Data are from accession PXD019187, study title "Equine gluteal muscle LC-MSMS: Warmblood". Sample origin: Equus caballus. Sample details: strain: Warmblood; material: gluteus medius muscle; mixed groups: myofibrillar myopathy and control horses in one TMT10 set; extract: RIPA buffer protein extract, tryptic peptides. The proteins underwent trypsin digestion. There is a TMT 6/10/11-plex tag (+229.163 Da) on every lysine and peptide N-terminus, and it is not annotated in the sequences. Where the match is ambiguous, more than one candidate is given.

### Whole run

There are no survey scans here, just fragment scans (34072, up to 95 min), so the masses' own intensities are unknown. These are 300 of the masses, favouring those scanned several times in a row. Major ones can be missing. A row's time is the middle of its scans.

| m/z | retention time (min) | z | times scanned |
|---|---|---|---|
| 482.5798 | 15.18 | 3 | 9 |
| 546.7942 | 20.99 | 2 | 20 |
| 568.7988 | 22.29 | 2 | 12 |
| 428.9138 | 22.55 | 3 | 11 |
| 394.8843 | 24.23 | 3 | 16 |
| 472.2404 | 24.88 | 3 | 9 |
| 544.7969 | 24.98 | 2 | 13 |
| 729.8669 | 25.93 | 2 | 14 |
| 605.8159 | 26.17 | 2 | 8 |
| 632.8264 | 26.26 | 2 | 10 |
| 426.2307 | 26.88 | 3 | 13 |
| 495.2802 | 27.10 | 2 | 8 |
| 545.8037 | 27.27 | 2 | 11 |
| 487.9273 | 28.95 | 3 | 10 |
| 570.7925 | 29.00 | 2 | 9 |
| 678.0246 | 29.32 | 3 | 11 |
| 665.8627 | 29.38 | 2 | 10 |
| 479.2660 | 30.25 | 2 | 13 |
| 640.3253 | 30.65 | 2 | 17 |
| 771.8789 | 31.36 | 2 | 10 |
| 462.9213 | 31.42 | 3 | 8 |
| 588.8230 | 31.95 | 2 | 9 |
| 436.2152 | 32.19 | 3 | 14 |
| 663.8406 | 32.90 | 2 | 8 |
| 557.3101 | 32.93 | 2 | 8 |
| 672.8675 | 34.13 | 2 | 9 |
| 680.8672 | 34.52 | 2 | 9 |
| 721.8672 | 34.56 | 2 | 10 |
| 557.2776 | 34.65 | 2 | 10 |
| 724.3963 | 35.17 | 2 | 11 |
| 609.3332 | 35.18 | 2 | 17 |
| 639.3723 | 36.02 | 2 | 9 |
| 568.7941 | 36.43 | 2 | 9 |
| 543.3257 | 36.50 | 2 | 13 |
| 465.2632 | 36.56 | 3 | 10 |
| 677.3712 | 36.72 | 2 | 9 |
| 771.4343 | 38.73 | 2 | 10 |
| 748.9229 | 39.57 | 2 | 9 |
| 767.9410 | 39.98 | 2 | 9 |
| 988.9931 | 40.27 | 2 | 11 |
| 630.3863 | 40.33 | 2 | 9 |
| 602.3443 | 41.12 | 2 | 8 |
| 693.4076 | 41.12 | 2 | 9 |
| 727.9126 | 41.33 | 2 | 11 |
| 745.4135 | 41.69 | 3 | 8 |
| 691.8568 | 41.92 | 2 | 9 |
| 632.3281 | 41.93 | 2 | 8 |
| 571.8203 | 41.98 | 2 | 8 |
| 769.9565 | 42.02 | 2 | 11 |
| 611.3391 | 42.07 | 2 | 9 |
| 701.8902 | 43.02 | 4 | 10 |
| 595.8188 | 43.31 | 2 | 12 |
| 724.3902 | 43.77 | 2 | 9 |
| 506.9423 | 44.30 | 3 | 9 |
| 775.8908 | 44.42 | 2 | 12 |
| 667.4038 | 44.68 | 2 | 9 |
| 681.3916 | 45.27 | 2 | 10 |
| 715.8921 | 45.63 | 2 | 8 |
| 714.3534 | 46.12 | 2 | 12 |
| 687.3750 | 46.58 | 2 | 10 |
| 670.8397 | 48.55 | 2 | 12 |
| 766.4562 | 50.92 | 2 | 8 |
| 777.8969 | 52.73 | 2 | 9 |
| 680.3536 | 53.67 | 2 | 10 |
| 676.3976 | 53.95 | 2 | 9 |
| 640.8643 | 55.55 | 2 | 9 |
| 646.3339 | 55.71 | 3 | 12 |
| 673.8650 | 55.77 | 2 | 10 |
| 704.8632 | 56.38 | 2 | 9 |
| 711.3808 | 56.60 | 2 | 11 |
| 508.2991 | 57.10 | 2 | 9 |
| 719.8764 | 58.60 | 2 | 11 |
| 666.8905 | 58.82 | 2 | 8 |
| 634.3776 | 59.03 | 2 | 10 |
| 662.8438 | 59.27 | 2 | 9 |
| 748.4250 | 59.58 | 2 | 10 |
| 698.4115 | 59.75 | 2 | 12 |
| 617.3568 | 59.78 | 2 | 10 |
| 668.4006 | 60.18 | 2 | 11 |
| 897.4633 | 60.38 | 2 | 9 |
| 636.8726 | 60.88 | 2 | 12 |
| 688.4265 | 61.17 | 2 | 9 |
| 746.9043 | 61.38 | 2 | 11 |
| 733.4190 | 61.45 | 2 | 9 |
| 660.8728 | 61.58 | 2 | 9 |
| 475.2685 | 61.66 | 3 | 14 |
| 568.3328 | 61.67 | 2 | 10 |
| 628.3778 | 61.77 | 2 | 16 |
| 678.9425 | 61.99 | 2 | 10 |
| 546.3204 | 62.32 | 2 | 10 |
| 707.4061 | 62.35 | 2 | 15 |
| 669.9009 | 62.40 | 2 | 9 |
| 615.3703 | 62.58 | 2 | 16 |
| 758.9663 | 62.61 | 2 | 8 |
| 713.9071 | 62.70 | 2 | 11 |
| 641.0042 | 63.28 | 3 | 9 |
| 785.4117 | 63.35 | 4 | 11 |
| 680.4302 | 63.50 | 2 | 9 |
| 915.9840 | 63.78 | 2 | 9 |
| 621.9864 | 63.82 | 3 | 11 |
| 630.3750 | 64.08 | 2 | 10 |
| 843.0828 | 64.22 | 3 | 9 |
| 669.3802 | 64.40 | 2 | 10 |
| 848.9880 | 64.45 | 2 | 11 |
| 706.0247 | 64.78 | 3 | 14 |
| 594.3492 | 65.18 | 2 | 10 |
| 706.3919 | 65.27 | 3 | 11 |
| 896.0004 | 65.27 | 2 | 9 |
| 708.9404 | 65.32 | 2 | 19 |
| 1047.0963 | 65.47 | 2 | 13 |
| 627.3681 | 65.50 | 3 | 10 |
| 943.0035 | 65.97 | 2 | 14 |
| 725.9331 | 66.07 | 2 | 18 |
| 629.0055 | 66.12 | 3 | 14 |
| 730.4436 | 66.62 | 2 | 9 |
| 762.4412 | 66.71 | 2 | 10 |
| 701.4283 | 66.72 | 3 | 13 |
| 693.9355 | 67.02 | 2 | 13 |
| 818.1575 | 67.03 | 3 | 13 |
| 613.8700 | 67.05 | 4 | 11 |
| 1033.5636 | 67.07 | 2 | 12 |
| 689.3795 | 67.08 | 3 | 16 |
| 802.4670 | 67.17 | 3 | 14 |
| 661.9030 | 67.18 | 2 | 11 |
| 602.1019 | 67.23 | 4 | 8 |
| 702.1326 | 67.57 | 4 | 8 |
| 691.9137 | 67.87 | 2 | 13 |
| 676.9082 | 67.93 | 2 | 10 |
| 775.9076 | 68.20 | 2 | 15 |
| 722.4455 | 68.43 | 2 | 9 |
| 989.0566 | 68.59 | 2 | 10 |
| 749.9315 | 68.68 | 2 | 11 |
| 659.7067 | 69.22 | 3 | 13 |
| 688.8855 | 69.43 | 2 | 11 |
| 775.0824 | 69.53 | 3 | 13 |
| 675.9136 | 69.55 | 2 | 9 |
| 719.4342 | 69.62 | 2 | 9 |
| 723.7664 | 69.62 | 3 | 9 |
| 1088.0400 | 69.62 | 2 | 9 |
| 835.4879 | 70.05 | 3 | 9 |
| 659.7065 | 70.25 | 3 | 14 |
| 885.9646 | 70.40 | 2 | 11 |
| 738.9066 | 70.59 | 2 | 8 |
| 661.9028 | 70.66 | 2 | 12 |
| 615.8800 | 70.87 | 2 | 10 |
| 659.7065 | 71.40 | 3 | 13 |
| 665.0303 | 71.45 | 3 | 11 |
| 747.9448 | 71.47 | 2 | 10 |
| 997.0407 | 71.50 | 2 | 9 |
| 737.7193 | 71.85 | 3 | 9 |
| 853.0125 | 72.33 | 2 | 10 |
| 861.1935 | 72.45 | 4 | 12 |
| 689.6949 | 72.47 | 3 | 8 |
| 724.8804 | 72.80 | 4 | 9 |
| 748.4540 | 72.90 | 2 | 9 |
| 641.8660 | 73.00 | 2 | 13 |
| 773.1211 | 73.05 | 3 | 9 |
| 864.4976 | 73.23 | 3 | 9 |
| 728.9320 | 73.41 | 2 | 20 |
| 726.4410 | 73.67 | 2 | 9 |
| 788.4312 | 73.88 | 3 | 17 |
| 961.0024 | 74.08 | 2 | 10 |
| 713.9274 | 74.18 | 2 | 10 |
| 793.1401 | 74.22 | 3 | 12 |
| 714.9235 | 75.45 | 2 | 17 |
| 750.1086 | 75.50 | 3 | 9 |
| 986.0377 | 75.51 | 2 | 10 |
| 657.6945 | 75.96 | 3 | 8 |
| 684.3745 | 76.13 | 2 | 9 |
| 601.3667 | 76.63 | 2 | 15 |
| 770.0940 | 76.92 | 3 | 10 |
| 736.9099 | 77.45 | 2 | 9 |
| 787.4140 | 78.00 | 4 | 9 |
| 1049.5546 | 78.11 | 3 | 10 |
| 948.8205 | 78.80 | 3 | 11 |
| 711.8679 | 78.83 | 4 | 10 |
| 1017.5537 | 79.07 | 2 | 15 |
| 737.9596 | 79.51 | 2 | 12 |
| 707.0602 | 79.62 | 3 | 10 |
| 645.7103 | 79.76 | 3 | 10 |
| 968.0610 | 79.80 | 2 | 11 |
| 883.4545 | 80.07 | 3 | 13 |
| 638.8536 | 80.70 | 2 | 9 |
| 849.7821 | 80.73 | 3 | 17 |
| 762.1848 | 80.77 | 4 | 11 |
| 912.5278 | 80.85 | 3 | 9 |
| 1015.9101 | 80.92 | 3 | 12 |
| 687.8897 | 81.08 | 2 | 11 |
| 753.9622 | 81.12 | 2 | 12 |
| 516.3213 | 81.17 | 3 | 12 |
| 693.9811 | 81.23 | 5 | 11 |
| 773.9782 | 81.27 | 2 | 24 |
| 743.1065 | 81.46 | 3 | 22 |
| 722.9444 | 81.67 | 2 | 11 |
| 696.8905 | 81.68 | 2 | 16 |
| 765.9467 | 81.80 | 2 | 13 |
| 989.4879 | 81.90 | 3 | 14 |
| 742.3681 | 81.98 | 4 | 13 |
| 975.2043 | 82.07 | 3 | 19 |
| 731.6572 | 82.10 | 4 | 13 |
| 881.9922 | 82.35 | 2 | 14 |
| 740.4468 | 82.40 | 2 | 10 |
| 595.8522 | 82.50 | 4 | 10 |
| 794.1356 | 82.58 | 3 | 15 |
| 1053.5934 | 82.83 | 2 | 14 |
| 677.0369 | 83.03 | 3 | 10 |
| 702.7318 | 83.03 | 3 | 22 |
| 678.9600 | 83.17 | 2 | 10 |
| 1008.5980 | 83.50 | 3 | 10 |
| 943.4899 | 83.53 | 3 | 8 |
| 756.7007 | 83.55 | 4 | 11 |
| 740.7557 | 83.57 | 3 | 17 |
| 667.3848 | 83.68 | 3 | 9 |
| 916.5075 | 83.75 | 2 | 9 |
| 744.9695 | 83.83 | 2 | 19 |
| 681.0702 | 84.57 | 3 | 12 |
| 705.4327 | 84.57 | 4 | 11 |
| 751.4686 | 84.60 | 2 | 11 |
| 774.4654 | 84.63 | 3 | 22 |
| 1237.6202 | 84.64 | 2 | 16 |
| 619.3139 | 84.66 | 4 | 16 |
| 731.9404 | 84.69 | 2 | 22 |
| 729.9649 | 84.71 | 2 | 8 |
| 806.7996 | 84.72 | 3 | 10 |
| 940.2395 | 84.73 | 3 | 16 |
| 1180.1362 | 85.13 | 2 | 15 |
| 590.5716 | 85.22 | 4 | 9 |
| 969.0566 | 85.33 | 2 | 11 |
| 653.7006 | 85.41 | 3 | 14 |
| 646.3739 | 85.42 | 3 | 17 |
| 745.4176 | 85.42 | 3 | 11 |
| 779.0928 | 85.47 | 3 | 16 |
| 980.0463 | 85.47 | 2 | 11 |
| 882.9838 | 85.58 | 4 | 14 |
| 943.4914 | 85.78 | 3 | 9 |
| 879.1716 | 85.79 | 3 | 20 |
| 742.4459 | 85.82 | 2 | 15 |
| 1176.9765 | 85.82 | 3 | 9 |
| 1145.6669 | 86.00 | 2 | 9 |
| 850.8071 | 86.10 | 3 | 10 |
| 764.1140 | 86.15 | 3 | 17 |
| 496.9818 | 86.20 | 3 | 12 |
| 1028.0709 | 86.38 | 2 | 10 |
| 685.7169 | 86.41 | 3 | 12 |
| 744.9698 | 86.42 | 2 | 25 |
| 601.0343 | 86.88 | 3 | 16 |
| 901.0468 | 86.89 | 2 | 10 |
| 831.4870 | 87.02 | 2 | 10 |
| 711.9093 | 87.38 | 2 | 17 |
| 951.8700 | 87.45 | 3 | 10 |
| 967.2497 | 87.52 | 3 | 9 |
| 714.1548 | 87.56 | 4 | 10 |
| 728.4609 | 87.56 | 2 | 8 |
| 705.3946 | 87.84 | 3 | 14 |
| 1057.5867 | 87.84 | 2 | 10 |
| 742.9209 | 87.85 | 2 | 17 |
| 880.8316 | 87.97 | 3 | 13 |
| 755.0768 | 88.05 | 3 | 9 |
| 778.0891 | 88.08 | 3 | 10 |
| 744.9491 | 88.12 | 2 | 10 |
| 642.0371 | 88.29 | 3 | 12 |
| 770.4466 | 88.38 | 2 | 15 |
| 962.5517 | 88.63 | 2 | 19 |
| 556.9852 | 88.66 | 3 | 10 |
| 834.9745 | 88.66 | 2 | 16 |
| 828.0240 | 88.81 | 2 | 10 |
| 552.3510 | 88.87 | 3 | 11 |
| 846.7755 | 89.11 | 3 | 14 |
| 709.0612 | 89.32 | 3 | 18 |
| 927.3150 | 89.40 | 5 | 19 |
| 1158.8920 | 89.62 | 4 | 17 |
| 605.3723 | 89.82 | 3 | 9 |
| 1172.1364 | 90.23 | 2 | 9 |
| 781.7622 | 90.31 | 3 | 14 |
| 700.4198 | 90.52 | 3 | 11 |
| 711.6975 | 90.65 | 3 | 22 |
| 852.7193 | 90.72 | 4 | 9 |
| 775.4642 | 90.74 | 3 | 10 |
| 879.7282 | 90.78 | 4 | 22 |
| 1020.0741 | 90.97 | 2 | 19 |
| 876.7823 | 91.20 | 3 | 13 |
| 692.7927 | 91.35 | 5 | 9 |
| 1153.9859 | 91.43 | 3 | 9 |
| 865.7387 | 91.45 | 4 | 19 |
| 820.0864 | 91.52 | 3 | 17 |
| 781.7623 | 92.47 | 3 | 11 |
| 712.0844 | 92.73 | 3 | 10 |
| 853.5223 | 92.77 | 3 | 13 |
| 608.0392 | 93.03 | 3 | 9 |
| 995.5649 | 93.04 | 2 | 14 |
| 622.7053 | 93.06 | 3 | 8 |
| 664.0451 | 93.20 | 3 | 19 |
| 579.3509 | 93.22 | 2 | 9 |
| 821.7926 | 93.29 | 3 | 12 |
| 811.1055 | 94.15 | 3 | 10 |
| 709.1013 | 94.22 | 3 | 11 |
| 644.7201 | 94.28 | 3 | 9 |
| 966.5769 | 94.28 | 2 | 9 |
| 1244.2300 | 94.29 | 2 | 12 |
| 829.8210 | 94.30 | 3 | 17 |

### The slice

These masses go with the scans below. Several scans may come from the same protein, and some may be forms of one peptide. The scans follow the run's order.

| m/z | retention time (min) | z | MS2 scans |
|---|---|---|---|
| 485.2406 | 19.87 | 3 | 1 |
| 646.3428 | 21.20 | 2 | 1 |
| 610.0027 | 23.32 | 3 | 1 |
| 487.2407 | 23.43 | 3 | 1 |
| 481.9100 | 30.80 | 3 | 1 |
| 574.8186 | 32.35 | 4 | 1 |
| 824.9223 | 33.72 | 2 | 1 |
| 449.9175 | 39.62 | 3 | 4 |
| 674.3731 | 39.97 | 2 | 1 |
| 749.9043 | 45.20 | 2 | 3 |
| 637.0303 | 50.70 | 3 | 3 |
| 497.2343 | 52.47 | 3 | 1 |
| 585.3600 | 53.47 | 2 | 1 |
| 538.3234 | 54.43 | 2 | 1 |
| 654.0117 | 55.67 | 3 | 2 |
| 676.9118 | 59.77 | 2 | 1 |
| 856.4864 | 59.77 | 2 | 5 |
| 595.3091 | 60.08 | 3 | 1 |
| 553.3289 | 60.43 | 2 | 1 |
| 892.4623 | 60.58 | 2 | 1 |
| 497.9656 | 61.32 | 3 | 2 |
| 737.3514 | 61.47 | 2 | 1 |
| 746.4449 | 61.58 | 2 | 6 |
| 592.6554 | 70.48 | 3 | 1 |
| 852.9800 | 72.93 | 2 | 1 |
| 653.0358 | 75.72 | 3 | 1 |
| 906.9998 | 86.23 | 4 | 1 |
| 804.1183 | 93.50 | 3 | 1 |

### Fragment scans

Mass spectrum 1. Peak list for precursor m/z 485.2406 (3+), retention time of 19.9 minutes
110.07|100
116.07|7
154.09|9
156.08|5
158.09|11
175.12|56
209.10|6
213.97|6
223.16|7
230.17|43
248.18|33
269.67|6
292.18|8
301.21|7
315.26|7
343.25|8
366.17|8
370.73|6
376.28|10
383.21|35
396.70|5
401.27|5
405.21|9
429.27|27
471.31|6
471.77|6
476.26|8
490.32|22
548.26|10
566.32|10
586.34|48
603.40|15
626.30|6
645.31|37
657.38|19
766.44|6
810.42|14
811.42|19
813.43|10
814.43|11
Candidates: {"AQHQDPGMGGAR": "99%"}
From: DnaJ heat shock protein family (Hsp40) member B2 (DNAJB2, A0A3Q2IBX0)
Ion assignments: y1 (175.12), y6 (548.26), y7 (645.31), b1 (301.21), b2 (429.27), b3 (566.32), b5 2+ (405.21), y1-NH3 (158.09), b5-NH3 2+ (396.70), a2 (401.27), imm(H) (110.07), tag ion (230.17)

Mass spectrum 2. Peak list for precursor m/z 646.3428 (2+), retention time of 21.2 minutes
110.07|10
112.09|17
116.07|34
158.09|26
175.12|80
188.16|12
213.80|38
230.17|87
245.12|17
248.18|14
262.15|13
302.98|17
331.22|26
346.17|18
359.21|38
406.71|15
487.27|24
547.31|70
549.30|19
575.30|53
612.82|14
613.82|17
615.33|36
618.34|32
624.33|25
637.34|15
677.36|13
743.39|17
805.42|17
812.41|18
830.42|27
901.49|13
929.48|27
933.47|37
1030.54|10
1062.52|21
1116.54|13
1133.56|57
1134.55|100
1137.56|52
Candidates: {"EQQQSVTSR": "99%"}
From: DnaJ heat shock protein family (Hsp40) member B2 (DNAJB2, A0A3Q2IBX0)
Ion assignments: y1 (175.12), y2 (262.15), y5 (549.30), y6 (677.36), y7 (805.42), y8 (933.47), b1 (359.21), b2 (487.27), b3 (615.33), b4 (743.39), b5 (830.42), b6 (929.48), b7 (1030.54), y1-NH3 (158.09), y2-NH3 (245.12), y3-NH3 (346.17), b5-H2O (812.41), a1 (331.22), a6 (901.49), parent-H2O 2+ (637.34), imm(R-NH3) (112.09), tag ion (230.17)

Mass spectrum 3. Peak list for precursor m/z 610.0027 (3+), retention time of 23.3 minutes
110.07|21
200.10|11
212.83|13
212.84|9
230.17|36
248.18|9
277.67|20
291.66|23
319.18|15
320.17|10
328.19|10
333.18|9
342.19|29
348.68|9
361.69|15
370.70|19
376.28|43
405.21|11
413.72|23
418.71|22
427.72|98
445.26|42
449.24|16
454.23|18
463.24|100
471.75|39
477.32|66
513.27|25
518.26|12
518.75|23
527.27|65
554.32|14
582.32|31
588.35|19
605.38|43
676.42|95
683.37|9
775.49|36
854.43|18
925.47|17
Candidates: {"SQHTGNAQVAQTK": "99%"}
From: ATP-dependent RNA helicase (DDX1, A0A5F5PUY6)
Ion assignments: y1 (376.28), y2 (477.32), y3 (605.38), y4 (676.42), y5 (775.49), b2 (445.26), b3 (582.32), b3 2+ (291.66), b4 (683.37), b4 2+ (342.19), b5 2+ (370.70), b6 (854.43), b6 2+ (427.72), b7 (925.47), b7 2+ (463.24), b8 2+ (527.27), y3-NH3 (588.35), b4-H2O 2+ (333.18), b5-H2O 2+ (361.69), b6-H2O 2+ (418.71), b7-H2O 2+ (454.23), b8-H2O 2+ (518.26), b8-NH3 2+ (518.75), a3 (554.32), internal-AQ (200.10), imm(H) (110.07), tag ion (230.17)

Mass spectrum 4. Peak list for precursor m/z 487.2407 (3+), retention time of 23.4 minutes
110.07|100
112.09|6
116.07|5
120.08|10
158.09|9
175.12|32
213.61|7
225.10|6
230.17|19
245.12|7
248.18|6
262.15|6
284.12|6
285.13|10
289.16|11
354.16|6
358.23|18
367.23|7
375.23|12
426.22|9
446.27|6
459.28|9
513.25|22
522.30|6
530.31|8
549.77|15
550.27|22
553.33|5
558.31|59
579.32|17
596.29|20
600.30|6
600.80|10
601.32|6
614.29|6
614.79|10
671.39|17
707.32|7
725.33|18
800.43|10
Candidates: {"QEALEM(ox)SHNR": "99%"}
From: ClpB family mitochondrial disaggregase (CLPB, A0A5F5Q008)
Ion assignments: y1 (175.12), y2 (289.16), y3 (426.22), y3 2+ (213.61), y4 (513.25), b1 (358.23), b3 (558.31), b4 (671.39), b5 (800.43), y1-NH3 (158.09), y5-CH4SO (596.29), y6-CH4SO (725.33), a2 (459.28), a3 (530.31), internal-SH (225.10), imm(H) (110.07), imm(R-NH3) (112.09), tag ion (230.17)

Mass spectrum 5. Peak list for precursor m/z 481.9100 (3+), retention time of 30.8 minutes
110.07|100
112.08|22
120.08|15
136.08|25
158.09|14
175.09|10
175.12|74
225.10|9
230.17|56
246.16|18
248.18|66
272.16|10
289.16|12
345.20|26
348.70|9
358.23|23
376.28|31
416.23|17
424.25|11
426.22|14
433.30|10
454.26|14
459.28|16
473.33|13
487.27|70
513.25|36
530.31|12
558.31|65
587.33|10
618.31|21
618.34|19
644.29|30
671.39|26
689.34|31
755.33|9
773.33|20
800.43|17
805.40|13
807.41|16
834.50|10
Against scan 4, this peptide measures about 15.99 Da lighter. Shared peaks include scan 4's b1, b3, b4, b5, y1, y2, y3 and y4.
Candidates: {"QEALEMSHNR": "99%"}
From: ClpB family mitochondrial disaggregase (CLPB, A0A5F5Q008)
Ion assignments: y1 (175.12), y2 (289.16), y3 (426.22), y4 (513.25), y5 (644.29), y6 (773.33), b1 (358.23), b2 (487.27), b3 (558.31), b4 (671.39), b5 (800.43), y1-NH3 (158.09), y6-H2O (755.33), a2 (459.28), a3 (530.31), internal-SH (225.10), imm(H) (110.07), tag ion (230.17)

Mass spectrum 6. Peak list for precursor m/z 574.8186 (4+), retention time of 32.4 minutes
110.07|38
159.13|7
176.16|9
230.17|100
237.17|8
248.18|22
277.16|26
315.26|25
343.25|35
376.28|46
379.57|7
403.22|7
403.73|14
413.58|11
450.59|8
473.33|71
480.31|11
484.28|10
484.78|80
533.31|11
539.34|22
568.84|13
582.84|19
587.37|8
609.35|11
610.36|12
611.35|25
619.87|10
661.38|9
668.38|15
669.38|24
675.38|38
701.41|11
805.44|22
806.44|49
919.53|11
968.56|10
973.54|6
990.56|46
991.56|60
Candidates: {"KEHDPVGQM(ox)VNNPK": "99%"}
From: Exportin-2 (CSE1L, A0A9L0TK79)
Ion assignments: y1 (376.28), y2 (473.33), y2 2+ (237.17), y3 (587.37), y4 (701.41), b4 (968.56), b4 2+ (484.78), b5 2+ (533.31), b6 2+ (582.84), b7 2+ (611.35), b8 2+ (675.38), b8 3+ (450.59), imm(H) (110.07), tag ion (230.17)

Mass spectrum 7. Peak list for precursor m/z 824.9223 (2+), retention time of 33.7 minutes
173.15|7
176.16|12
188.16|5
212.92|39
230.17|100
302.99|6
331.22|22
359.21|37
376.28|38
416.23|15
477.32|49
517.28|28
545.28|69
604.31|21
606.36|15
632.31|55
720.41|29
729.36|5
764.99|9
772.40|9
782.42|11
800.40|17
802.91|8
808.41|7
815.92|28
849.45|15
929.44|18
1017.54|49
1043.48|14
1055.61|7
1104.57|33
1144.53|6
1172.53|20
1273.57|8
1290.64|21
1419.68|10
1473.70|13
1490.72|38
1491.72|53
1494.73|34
Candidates: {"EGESPAENETK": "99%"}
From: Caveolae associated protein 2 (CAVIN2, A0A9L0RPJ3)
Ion assignments: y1 (376.28), y2 (477.32), y3 (606.36), y4 (720.41), y5 (849.45), y7 (1017.54), y8 (1104.57), y10 (1290.64), b1 (359.21), b2 (416.23), b3 (545.28), b4 (632.31), b5 (729.36), b6 (800.40), b7 (929.44), b8 (1043.48), b9 (1172.53), b10 (1273.57), a1 (331.22), a3 (517.28), a4 (604.31), a6 (772.40), a9 (1144.53), parent-H2O 2+ (815.92), tag ion (230.17)

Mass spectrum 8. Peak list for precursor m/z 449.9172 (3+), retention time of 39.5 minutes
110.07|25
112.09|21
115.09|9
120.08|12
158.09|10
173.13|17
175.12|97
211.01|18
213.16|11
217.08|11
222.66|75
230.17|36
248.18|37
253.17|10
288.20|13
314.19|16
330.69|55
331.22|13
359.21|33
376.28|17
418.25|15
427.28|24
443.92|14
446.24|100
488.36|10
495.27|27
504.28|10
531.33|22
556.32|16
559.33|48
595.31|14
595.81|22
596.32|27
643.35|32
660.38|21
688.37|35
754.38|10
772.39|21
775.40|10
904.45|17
Candidates: {"ESIESEIRR": "99%"}
From: Transitional endoplasmic reticulum ATPase (VCP, A0A3Q2HWP9)
Ion assignments: y1 (175.12), y2 (331.22), y3 2+ (222.66), y5 (660.38), y5 2+ (330.69), y8 2+ (495.27), b1 (359.21), b2 (446.24), b3 (559.33), b4 (688.37), b5 (775.40), b6 (904.45), y1-NH3 (158.09), y2-NH3 (314.19), y3-NH3 (427.28), y4-NH3 (556.32), y5-NH3 (643.35), y6-NH3 (772.39), a2 (418.25), a3 (531.33), parent-H2O 3+ (443.92), internal-ES (217.08), imm(R-NH3) (112.09), tag ion (230.17)

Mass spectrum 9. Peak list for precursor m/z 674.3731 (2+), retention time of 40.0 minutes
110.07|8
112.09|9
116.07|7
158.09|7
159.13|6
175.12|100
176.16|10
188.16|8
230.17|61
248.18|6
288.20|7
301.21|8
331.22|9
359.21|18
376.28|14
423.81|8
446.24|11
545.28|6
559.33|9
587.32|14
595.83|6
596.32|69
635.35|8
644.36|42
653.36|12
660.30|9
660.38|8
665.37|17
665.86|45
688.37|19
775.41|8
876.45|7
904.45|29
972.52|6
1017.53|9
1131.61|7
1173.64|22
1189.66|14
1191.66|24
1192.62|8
Same neutral mass as scan 8, at another charge. Recurring here: scan 8's b2, b3, b4, b5, b6, y1, y2 and y5.
Candidates: {"ESIESEIRR": "99%"}
From: Transitional endoplasmic reticulum ATPase (VCP, A0A3Q2HWP9)
Ion assignments: y1 (175.12), y2 (331.22), y5 (660.38), b1 (359.21), b2 (446.24), b3 (559.33), b4 (688.37), b5 (775.41), b6 (904.45), b7 (1017.53), b8 (1173.64), b8 2+ (587.32), y1-NH3 (158.09), y8-NH3 (972.52), a6 (876.45), parent-H2O 2+ (665.37), parent-NH3 2+ (665.86), imm(R-NH3) (112.09), tag ion (230.17)

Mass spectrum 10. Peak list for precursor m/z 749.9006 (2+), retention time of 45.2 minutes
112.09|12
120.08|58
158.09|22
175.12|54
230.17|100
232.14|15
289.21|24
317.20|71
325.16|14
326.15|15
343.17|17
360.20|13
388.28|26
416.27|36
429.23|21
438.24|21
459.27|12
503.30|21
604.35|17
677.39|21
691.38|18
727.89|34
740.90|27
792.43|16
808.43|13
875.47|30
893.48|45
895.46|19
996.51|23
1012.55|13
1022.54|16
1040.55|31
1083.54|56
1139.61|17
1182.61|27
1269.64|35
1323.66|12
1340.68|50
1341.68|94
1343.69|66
Candidates: {"SVSTSTTFVQGR": "99%"}
From: DnaJ heat shock protein family (Hsp40) member B2 (DNAJB2, A0A3Q2IBX0)
Ion assignments: y1 (175.12), y2 (232.14), y3 (360.20), y4 (459.27), y7 (808.43), y8 (895.46), y9 (996.51), y10 (1083.54), y11 (1182.61), b1 (317.20), b2 (416.27), b3 (503.30), b4 (604.35), b5 (691.38), b6 (792.43), b7 (893.48), b8 (1040.55), b9 (1139.61), y1-NH3 (158.09), y3-NH3 (343.17), b7-H2O (875.47), b8-H2O (1022.54), a1 (289.21), a2 (388.28), a8 (1012.55), parent-H2O 2+ (740.90), imm(R-NH3) (112.09), imm(F) (120.08), tag ion (230.17)

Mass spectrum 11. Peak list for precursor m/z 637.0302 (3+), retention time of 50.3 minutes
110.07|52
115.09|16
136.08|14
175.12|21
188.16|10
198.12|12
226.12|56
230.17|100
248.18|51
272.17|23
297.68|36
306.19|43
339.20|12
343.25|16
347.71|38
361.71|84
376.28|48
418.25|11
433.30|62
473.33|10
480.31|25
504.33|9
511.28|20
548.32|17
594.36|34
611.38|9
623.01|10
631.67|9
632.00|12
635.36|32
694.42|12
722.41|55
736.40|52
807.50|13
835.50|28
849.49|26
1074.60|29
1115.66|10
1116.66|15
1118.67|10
Candidates: {"IHNQIPQITSDGK": "99%"}
From: ATP-dependent RNA helicase (DDX1, A0A5F5PUY6)
Ion assignments: y1 (376.28), y2 (433.30), y3 (548.32), y4 (635.36), y5 (736.40), y6 (849.49), y8 (1074.60), b1 (343.25), b2 (480.31), b3 (594.36), b3 2+ (297.68), b4 (722.41), b4 2+ (361.71), b5 (835.50), b5 2+ (418.25), a4 (694.42), a5 (807.50), internal-PQ-CO (198.12), internal-PQ (226.12), internal-QIP (339.20), imm(H) (110.07), tag ion (230.17)

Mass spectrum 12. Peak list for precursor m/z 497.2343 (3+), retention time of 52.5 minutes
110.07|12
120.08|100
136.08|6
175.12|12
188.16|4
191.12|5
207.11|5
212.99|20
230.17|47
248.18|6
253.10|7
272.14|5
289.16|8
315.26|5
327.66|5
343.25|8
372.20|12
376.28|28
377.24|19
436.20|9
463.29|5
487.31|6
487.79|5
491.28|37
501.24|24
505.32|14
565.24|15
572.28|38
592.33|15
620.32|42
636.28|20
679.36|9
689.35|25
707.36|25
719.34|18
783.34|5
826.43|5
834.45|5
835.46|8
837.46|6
Candidates: {"FNESFAEM(ox)NR": "99%"}
From: Cytochrome c oxidase subunit 4 isoform 1, mitochondrial (COX4I1, F6ZKC8)
Ion assignments: y1 (175.12), y2 (289.16), y3 (436.20), y4 (565.24), y5 (636.28), y6 (783.34), b1 (377.24), b2 (491.28), b3 (620.32), b4 (707.36), y2-NH3 (272.14), y3-CH4SO (372.20), y4-CH4SO (501.24), y5-CH4SO (572.28), y6-CH4SO (719.34), b4-H2O (689.35), a2 (463.29), a3 (592.33), a4 (679.36), imm(F) (120.08), tag ion (230.17)

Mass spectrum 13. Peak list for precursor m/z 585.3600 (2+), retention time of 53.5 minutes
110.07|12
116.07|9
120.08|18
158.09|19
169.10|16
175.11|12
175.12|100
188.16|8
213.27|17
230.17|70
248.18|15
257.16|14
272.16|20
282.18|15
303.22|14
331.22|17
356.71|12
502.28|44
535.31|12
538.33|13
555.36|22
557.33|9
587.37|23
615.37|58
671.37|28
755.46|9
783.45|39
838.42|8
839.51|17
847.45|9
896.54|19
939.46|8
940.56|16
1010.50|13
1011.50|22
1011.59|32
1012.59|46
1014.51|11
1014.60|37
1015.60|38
Candidates: {"TGNIPALVR": "99%"}
From: Exportin-2 (CSE1L, A0A9L0TK79)
Ion assignments: y1 (175.12), y5 (555.36), y8 (839.51), b1 (331.22), b3 (502.28), b4 (615.37), b6 (783.45), b7 (896.54), y1-NH3 (158.09), y2-NH3 (257.16), y5-NH3 (538.33), a1 (303.22), a4 (587.37), a6 (755.46), internal-PA (169.10), internal-IPA (282.18), tag ion (230.17)

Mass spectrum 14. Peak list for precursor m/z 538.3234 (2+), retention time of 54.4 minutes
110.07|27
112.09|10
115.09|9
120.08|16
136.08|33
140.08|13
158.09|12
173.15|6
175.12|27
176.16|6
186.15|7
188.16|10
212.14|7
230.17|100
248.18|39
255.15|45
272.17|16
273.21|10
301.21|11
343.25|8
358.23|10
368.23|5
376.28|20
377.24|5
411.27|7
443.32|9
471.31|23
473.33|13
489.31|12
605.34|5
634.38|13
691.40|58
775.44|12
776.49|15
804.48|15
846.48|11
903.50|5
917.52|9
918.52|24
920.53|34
Candidates: {"AGLYGLPR": "99%"}
From: Fatty acid synthase (FASN, F7DDN1)
Ion assignments: y1 (175.12), y2 (272.17), y5 (605.34), y7 (775.44), b1 (301.21), b2 (358.23), b3 (471.31), b4 (634.38), b5 (691.40), b6 (804.48), y1-NH3 (158.09), y2-NH3 (255.15), y3-NH3 (368.23), a1 (273.21), a3 (443.32), a6 (776.49), imm(R-NH3) (112.09), imm(Y) (136.08), tag ion (230.17)

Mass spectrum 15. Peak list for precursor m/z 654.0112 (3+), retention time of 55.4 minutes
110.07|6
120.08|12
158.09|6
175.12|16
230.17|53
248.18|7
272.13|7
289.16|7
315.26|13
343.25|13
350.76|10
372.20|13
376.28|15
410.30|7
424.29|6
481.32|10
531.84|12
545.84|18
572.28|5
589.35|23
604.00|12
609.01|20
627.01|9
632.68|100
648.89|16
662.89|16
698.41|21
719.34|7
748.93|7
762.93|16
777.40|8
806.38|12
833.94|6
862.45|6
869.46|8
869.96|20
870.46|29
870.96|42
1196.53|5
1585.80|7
Candidates: {"IKFNESFAEM(ox)NR": "99%"}
From: Cytochrome c oxidase subunit 4 isoform 1, mitochondrial (COX4I1, F6ZKC8)
Ion assignments: y1 (175.12), y2 (289.16), b1 (343.25), b2 2+ (350.76), b3 2+ (424.29), b4 2+ (481.32), b5 2+ (545.84), b6 2+ (589.35), b7 2+ (662.89), b8 2+ (698.41), b9 2+ (762.93), y1-NH3 (158.09), y2-NH3 (272.13), y3-CH4SO (372.20), y5-CH4SO (572.28), y6-CH4SO (719.34), y7-CH4SO (806.38), y10-CH4SO (1196.53), a1 (315.26), parent-CH4SO 3+ (632.68), imm(F) (120.08), tag ion (230.17)

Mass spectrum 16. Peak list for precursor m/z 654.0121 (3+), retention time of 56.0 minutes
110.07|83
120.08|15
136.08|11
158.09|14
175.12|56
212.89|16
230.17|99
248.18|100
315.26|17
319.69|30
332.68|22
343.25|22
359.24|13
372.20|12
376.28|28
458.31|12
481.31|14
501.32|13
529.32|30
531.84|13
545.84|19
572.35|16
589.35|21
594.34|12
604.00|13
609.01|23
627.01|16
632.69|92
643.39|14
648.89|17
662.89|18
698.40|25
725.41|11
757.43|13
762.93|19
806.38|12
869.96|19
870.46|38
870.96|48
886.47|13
The same precursor as scan 15. Recurring here: scan 15's b1, b4 2+, b5 2+, b6 2+, b7 2+, b8 2+, b9 2+ and y1.
Candidates: {"IKFNESFAEM(ox)NR": "99%"}
From: Cytochrome c oxidase subunit 4 isoform 1, mitochondrial (COX4I1, F6ZKC8)
Ion assignments: y1 (175.12), b1 (343.25), b4 2+ (481.31), b5 2+ (545.84), b6 2+ (589.35), b7 2+ (662.89), b8 2+ (698.40), b9 2+ (762.93), y1-NH3 (158.09), y3-CH4SO (372.20), y7-CH4SO (806.38), a1 (315.26), parent-CH4SO 3+ (632.69), imm(F) (120.08), tag ion (230.17)

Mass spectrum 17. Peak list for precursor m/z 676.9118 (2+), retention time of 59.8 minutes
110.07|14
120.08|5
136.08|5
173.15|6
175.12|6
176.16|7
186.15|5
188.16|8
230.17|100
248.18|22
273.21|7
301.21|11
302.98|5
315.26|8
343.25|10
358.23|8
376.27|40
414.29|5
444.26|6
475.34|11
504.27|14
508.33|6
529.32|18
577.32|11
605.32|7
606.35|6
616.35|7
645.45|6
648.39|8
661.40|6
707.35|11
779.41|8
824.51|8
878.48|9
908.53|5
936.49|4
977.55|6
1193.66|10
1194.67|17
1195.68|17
Candidates: {"ALDSYVVK": "99%"}
From: ATP-dependent RNA helicase (DDX1, A0A5F5PUY6)
Ion assignments: y1 (376.27), y2 (475.34), y5 (824.51), b1 (301.21), b2 (414.29), b3 (529.32), b4 (616.35), b5 (779.41), b6 (878.48), b7 (977.55), a1 (273.21), imm(Y) (136.08), tag ion (230.17)

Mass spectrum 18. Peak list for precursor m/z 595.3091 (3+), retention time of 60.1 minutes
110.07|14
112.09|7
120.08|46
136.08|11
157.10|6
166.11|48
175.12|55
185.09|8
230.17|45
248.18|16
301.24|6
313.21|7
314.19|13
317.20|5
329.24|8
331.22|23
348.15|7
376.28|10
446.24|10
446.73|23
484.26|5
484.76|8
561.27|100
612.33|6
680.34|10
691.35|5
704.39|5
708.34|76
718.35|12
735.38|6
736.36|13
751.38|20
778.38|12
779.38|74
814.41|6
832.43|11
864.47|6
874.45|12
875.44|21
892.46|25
Candidates: {"SEDFALPSYVDRR": "99%"}
From: Cytochrome c oxidase subunit 4 isoform 1, mitochondrial (COX4I1, F6ZKC8)
Ion assignments: y1 (175.12), y2 (331.22), y2 2+ (166.11), y7 2+ (446.73), y10 2+ (612.33), b1 (317.20), b2 (446.24), b3 (561.27), b4 (708.34), b5 (779.38), b6 (892.46), y2-H2O (313.21), y2-NH3 (314.19), y5-NH3 (691.35), y6-NH3 (778.38), y7-NH3 (875.44), b6-H2O (874.45), a4 (680.34), a5 (751.38), a6 (864.47), internal-PS-CO (157.10), internal-PS (185.09), internal-PSY (348.15), internal-PSYVDR (718.35), imm(R-NH3) (112.09), imm(F) (120.08), imm(Y) (136.08), tag ion (230.17)

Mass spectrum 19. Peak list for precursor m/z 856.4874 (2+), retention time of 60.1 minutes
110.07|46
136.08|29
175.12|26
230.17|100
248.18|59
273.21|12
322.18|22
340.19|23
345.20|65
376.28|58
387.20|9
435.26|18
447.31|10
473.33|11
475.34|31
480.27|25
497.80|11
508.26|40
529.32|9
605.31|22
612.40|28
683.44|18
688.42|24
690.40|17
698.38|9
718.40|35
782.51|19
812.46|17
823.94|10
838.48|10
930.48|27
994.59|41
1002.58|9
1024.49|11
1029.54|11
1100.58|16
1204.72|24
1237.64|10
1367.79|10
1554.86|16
Candidates: {"DYPLPDVAHVK": "99%"}
From: Cytochrome c oxidase subunit 4 isoform 1, mitochondrial (COX4I1, F6ZKC8)
Ion assignments: y1 (376.28), y2 (475.34), y3 (612.40), y4 (683.44), y5 (782.51), y7 (994.59), y7 2+ (497.80), y9 (1204.72), y10 (1367.79), b1 (345.20), b2 (508.26), b3 (605.31), b4 (718.40), b6 (930.48), b7 (1029.54), b8 (1100.58), b9 (1237.64), a2 (480.27), a4 (690.40), imm(H) (110.07), imm(Y) (136.08), tag ion (230.17)

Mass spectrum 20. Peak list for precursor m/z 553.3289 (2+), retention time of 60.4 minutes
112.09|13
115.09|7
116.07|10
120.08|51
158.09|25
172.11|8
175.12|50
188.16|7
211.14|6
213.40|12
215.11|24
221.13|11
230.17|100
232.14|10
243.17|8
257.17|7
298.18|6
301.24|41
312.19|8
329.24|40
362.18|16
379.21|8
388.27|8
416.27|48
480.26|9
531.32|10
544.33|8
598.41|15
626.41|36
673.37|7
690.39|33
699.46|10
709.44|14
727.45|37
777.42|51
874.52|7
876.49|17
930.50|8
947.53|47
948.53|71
Candidates: {"VSPLTFGR": "99%"}
From: Caveolae associated protein 2 (CAVIN2, A0A9L0RPJ3)
Ion assignments: y1 (175.12), y2 (232.14), y3 (379.21), y4 (480.26), y6 (690.39), y7 (777.42), b1 (329.24), b2 (416.27), b4 (626.41), b5 (727.45), b6 (874.52), y1-NH3 (158.09), y2-NH3 (215.11), y3-NH3 (362.18), y6-NH3 (673.37), b5-H2O (709.44), a1 (301.24), a2 (388.27), a4 (598.41), a5 (699.46), parent-H2O 2+ (544.33), internal-PL (211.14), internal-SPL (298.18), internal-PLT (312.19), imm(R-NH3) (112.09), imm(F) (120.08), tag ion (230.17)

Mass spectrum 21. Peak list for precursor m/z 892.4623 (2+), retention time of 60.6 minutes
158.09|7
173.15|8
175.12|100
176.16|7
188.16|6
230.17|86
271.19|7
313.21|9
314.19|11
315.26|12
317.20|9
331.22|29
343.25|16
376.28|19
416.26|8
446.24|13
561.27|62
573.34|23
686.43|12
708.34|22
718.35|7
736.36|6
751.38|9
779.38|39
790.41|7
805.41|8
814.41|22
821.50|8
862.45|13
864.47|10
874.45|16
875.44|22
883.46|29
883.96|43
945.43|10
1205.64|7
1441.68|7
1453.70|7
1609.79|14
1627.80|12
Same neutral mass as scan 18, at another charge. The peaks in common include scan 18's b1, b2, b3, b4, b5, y1 and y2.
Candidates: {"SEDFALPSYVDRR": "99%"}
From: Cytochrome c oxidase subunit 4 isoform 1, mitochondrial (COX4I1, F6ZKC8)
Ion assignments: y1 (175.12), y2 (331.22), b1 (317.20), b2 (446.24), b3 (561.27), b4 (708.34), b5 (779.38), b11 (1453.70), b12 2+ (805.41), y1-NH3 (158.09), y2-H2O (313.21), y2-NH3 (314.19), y7-NH3 (875.44), y10-H2O (1205.64), b6-H2O (874.45), a5 (751.38), parent-H2O 2+ (883.46), internal-PSYVDR (718.35), tag ion (230.17), parent-H2O 2+ isotope (883.96)

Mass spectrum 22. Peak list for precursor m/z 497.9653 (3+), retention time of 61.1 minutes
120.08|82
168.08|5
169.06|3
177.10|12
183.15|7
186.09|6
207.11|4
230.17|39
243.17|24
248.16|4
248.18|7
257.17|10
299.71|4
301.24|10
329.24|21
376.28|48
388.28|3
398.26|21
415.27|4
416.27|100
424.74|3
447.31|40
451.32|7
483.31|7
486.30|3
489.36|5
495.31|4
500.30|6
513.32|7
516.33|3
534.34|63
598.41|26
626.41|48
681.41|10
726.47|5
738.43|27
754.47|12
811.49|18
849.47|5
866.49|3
Candidates: {"VSPIQGFSAK": "99%"}
From: Cytochrome c oxidase subunit 4 isoform 1, mitochondrial (COX4I1, F6ZKC8)
Ion assignments: y1 (376.28), y2 (447.31), y3 (534.34), y4 (681.41), y5 (738.43), y6 (866.49), b1 (329.24), b2 (416.27), b3 (513.32), b4 (626.41), b5 (754.47), b6 (811.49), y3-H2O (516.33), y6-NH3 (849.47), y6-H2O 2+ (424.74), b2-H2O (398.26), b3-H2O (495.31), a1 (301.24), a2 (388.28), a4 (598.41), a5 (726.47), internal-QG (186.09), imm(F) (120.08), tag ion (230.17)

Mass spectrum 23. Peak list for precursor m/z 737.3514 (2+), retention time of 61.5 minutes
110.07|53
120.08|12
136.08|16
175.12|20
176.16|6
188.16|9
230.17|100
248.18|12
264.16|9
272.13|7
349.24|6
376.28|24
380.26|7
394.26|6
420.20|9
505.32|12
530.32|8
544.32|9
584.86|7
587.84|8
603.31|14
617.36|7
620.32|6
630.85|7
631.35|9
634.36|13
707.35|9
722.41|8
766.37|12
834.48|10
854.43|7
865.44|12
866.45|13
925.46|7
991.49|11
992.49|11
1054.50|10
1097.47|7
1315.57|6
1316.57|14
Against scan 12, the neutral mass is about 15.99 Da lighter. The peaks in common include scan 12's b3, b4 and y1. Shifted by that mass: scan 12's y3 to 420.20.
Candidates: {"FNESFAEMNR": "99%"}
From: Cytochrome c oxidase subunit 4 isoform 1, mitochondrial (COX4I1, F6ZKC8)
Ion assignments: y1 (175.12), y3 (420.20), y9 (1097.47), b3 (620.32), b4 (707.35), b6 (925.46), b7 (1054.50), y2-NH3 (272.13), a1 (349.24), imm(F) (120.08), tag ion (230.17)

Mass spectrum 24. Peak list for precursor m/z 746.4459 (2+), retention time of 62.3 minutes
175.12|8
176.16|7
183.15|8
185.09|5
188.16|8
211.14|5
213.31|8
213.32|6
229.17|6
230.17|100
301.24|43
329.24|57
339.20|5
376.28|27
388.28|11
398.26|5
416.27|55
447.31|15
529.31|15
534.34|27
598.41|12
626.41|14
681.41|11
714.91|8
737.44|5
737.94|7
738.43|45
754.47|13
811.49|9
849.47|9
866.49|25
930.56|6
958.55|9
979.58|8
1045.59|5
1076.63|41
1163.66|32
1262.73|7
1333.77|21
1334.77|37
Same neutral mass as scan 22, in a different charge state. Recurring here: scan 22's b5, b6, y1, y2, y3, y4, y5 and y6.
Candidates: {"VSPIQGFSAK": "99%"}
From: Cytochrome c oxidase subunit 4 isoform 1, mitochondrial (COX4I1, F6ZKC8)
Ion assignments: y1 (376.28), y2 (447.31), y3 (534.34), y4 (681.41), y5 (738.43), y6 (866.49), y7 (979.58), y8 (1076.63), y9 (1163.66), b1 (329.24), b2 (416.27), b4 (626.41), b5 (754.47), b6 (811.49), b7 (958.55), b8 (1045.59), y6-NH3 (849.47), b2-H2O (398.26), a1 (301.24), a2 (388.28), a4 (598.41), a7 (930.56), parent-H2O 2+ (737.44), parent-NH3 2+ (737.94), internal-PI-CO (183.15), internal-SP (185.09), internal-PI (211.14), internal-PIQ (339.20), tag ion (230.17)

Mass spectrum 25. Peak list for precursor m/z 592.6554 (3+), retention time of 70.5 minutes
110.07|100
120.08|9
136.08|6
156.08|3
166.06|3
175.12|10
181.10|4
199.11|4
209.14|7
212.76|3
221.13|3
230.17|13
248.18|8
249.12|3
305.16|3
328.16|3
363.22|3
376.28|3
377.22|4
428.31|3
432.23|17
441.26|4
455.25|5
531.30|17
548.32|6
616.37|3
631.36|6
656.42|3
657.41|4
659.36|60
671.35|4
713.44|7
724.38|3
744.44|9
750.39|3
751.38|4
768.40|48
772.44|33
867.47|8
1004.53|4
Candidates: {"SDVQIHVPTFTFR": "99%"}
From: Interferon-inducible double-stranded RNA-dependent protein kinase activator A (PRKRA, F6YKN4)
Ion assignments: y1 (175.12), y5 (671.35), y6 (768.40), y7 (867.47), y8 (1004.53), b2 (432.23), b3 (531.30), b4 (659.36), b5 (772.44), b6 2+ (455.25), y2-NH3 (305.16), y6-H2O (750.39), y6-NH3 (751.38), a4 (631.36), a5 (744.44), internal-PT-H2O (181.10), internal-PT (199.11), internal-TF-CO (221.13), internal-TF (249.12), imm(H) (110.07), imm(F) (120.08), tag ion (230.17)

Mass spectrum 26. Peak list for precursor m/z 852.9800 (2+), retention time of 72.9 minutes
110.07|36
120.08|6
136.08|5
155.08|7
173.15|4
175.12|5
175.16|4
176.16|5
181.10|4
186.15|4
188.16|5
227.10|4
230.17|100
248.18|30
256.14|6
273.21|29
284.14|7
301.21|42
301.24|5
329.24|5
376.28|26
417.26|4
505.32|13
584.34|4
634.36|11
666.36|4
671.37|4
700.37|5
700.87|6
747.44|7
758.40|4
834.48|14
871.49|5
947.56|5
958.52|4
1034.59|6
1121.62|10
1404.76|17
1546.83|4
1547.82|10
Candidates: {"APWSSLSIEEK": "99%"}
From: Cytochrome c oxidase subunit 4 isoform 1, mitochondrial (COX4I1, F6ZKC8)
Ion assignments: y1 (376.28), y2 (505.32), y3 (634.36), y4 (747.44), y5 (834.48), y6 (947.56), y7 (1034.59), y8 (1121.62), y10 (1404.76), b1 (301.21), b3 (584.34), b4 (671.37), b5 (758.40), b6 (871.49), b7 (958.52), a1 (273.21), internal-PW-CO (256.14), internal-PW (284.14), tag ion (230.17)

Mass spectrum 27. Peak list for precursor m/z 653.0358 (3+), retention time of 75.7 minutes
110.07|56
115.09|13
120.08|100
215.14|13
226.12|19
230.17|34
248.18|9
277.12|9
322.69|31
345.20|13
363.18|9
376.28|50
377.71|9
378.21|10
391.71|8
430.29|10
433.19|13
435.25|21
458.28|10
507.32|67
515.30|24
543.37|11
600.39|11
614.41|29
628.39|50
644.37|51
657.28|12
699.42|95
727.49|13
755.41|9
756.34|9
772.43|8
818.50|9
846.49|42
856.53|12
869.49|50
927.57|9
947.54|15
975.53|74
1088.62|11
Candidates: {"DLGLAFEIPQHMK": "99%"}
From: ATP-dependent RNA helicase (DDX1, A0A5F5PUY6)
Ion assignments: y1 (376.28), y2 (507.32), y3 (644.37), y3 2+ (322.69), y4 (772.43), y5 (869.49), y5 2+ (435.25), b1 (345.20), b2 (458.28), b3 (515.30), b4 (628.39), b5 (699.42), b6 (846.49), b7 (975.53), b8 (1088.62), y4-NH3 (755.41), y4-NH3 2+ (378.21), a2 (430.29), a4 (600.39), a6 (818.50), a7 (947.54), internal-PQ (226.12), internal-FE (277.12), internal-PQH (363.18), imm(H) (110.07), imm(F) (120.08), tag ion (230.17)

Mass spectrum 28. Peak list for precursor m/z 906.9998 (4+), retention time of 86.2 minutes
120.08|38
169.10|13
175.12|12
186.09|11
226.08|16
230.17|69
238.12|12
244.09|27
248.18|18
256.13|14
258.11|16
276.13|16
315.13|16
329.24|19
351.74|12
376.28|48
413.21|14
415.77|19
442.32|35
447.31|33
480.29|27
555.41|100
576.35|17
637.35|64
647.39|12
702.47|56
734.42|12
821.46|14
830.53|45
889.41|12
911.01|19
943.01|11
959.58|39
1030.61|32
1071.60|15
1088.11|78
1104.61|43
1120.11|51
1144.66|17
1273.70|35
Candidates: {"VLIFQEANEIPASVFM(ox)KEPVSSSAEAK": "99%"}
From: Caveolae associated protein 2 (CAVIN2, A0A9L0RPJ3)
Ion assignments: y1 (376.28), y2 (447.31), y3 (576.35), y4 (647.39), y5 (734.42), y6 (821.46), y9 (1104.61), y13 2+ (943.01), y17 2+ (1120.11), b1 (329.24), b2 (442.32), b3 (555.41), b4 (702.47), b5 (830.53), b6 (959.58), b7 (1030.61), b8 (1144.66), b9 (1273.70), y13-CH4SO 2+ (911.01), y17-CH4SO 2+ (1088.11), internal-PA (169.10), internal-AN (186.09), internal-NE-H2O (226.08), internal-PAS-H2O (238.12), internal-NE (244.09), internal-PAS (256.13), internal-QE (258.11), internal-FQ (276.13), internal-EAN (315.13), imm(F) (120.08), tag ion (230.17)

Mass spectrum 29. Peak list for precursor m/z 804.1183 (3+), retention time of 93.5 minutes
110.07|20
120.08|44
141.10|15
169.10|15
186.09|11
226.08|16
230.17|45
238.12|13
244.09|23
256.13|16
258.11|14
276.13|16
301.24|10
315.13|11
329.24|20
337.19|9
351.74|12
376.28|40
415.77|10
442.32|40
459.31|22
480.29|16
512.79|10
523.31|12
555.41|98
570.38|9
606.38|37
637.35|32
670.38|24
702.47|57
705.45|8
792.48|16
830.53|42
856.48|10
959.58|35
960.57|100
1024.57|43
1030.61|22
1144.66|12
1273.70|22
Relative to scan 28, this peptide measures about 1214.64 Da lighter. Recurring here: scan 28's b3, b4, b5, b6, b7, b8, b9 and y1. Moved by the same mass, divided by the ion's charge: scan 28's y17 2+ to 512.79 (y7 2+ here).
Candidates: {"VLIFQEANEIPASVFM(ox)K": "99%"}
From: Caveolae associated protein 2 (CAVIN2, A0A9L0RPJ3)
Ion assignments: y1 (376.28), y2 (523.31), y3 (670.38), y5 (856.48), y7 (1024.57), y7 2+ (512.79), b1 (329.24), b2 (442.32), b3 (555.41), b4 (702.47), b5 (830.53), b6 (959.58), b7 (1030.61), b8 (1144.66), b9 (1273.70), y2-CH4SO (459.31), y3-CH4SO (606.38), y4-CH4SO (705.45), y5-CH4SO (792.48), y7-CH4SO (960.57), a1 (301.24), internal-PA-CO (141.10), internal-PA (169.10), internal-AN (186.09), internal-NE-H2O (226.08), internal-PAS-H2O (238.12), internal-NE (244.09), internal-PAS (256.13), internal-QE (258.11), internal-FQ (276.13), internal-EAN (315.13), imm(F) (120.08), tag ion (230.17)

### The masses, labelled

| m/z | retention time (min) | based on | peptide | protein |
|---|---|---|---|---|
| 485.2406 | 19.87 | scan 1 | AQHQDPGMGGAR | DNAJB2 |
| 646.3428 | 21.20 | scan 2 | EQQQSVTSR | DNAJB2 |
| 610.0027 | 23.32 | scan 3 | SQHTGNAQVAQTK | DDX1 |
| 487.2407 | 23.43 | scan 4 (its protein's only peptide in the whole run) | QEALEM(ox)SHNR | CLPB (rests on one peptide) |
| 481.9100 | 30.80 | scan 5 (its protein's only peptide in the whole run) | QEALEMSHNR | CLPB (rests on one peptide) |
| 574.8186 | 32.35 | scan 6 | KEHDPVGQM(ox)VNNPK | CSE1L |
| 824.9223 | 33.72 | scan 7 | EGESPAENETK | CAVIN2 |
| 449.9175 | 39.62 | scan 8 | ESIESEIRR | VCP |
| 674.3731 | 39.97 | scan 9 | ESIESEIRR | VCP |
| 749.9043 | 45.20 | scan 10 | SVSTSTTFVQGR | DNAJB2 |
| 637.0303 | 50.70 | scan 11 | IHNQIPQITSDGK | DDX1 |
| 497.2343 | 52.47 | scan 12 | FNESFAEM(ox)NR | COX4I1 |
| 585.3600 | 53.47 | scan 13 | TGNIPALVR | CSE1L |
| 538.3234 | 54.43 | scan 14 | AGLYGLPR | FASN |
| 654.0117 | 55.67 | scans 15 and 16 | IKFNESFAEM(ox)NR | COX4I1 |
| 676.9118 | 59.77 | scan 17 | ALDSYVVK | DDX1 |
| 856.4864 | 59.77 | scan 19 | DYPLPDVAHVK | COX4I1 |
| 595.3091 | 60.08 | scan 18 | SEDFALPSYVDRR | COX4I1 |
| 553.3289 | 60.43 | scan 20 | VSPLTFGR | CAVIN2 |
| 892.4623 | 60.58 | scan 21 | SEDFALPSYVDRR | COX4I1 |
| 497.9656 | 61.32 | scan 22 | VSPIQGFSAK | COX4I1 |
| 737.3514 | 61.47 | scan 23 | FNESFAEMNR | COX4I1 |
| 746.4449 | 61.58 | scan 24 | VSPIQGFSAK | COX4I1 |
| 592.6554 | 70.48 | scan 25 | SDVQIHVPTFTFR | PRKRA |
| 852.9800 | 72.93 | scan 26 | APWSSLSIEEK | COX4I1 |
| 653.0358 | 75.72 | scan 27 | DLGLAFEIPQHMK | DDX1 |
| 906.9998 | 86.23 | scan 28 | VLIFQEANEIPASVFM(ox)KEPVSSSAEAK | CAVIN2 |
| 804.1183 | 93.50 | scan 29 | VLIFQEANEIPASVFM(ox)K | CAVIN2 |

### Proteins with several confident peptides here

- Scans 1, 2 and 10: 3 peptides of DnaJ heat shock protein family (Hsp40) member B2 (DNAJB2, A0A3Q2IBX0). These scans cover residues 166-177, 222-230 and 290-301 of its 325 residues.
- Scans 3, 11, 17 and 27: 4 peptides of ATP-dependent RNA helicase (DDX1, A0A5F5PUY6). These scans cover residues 276-288, 326-346 and 452-464 of its 805 residues.
- Scans 6 and 13: 2 peptides of Exportin-2 (CSE1L, A0A9L0TK79). These scans cover residues 740-748 and 954-967 of its 1013 residues.
- Scans 7, 20, 28 and 29: 4 peptides of Caveolae associated protein 2 (CAVIN2, A0A9L0RPJ3). These scans cover residues 157-183, 292-299 and 304-314 of its 425 residues.
- Scans 12, 15, 16, 18, 19, 21, 22, 23, 24 and 26: 6 peptides of Cytochrome c oxidase subunit 4 isoform 1, mitochondrial (COX4I1, F6ZKC8). These scans cover residues 186-209, 224-234, 240-251 and 306-315 of its 325 residues.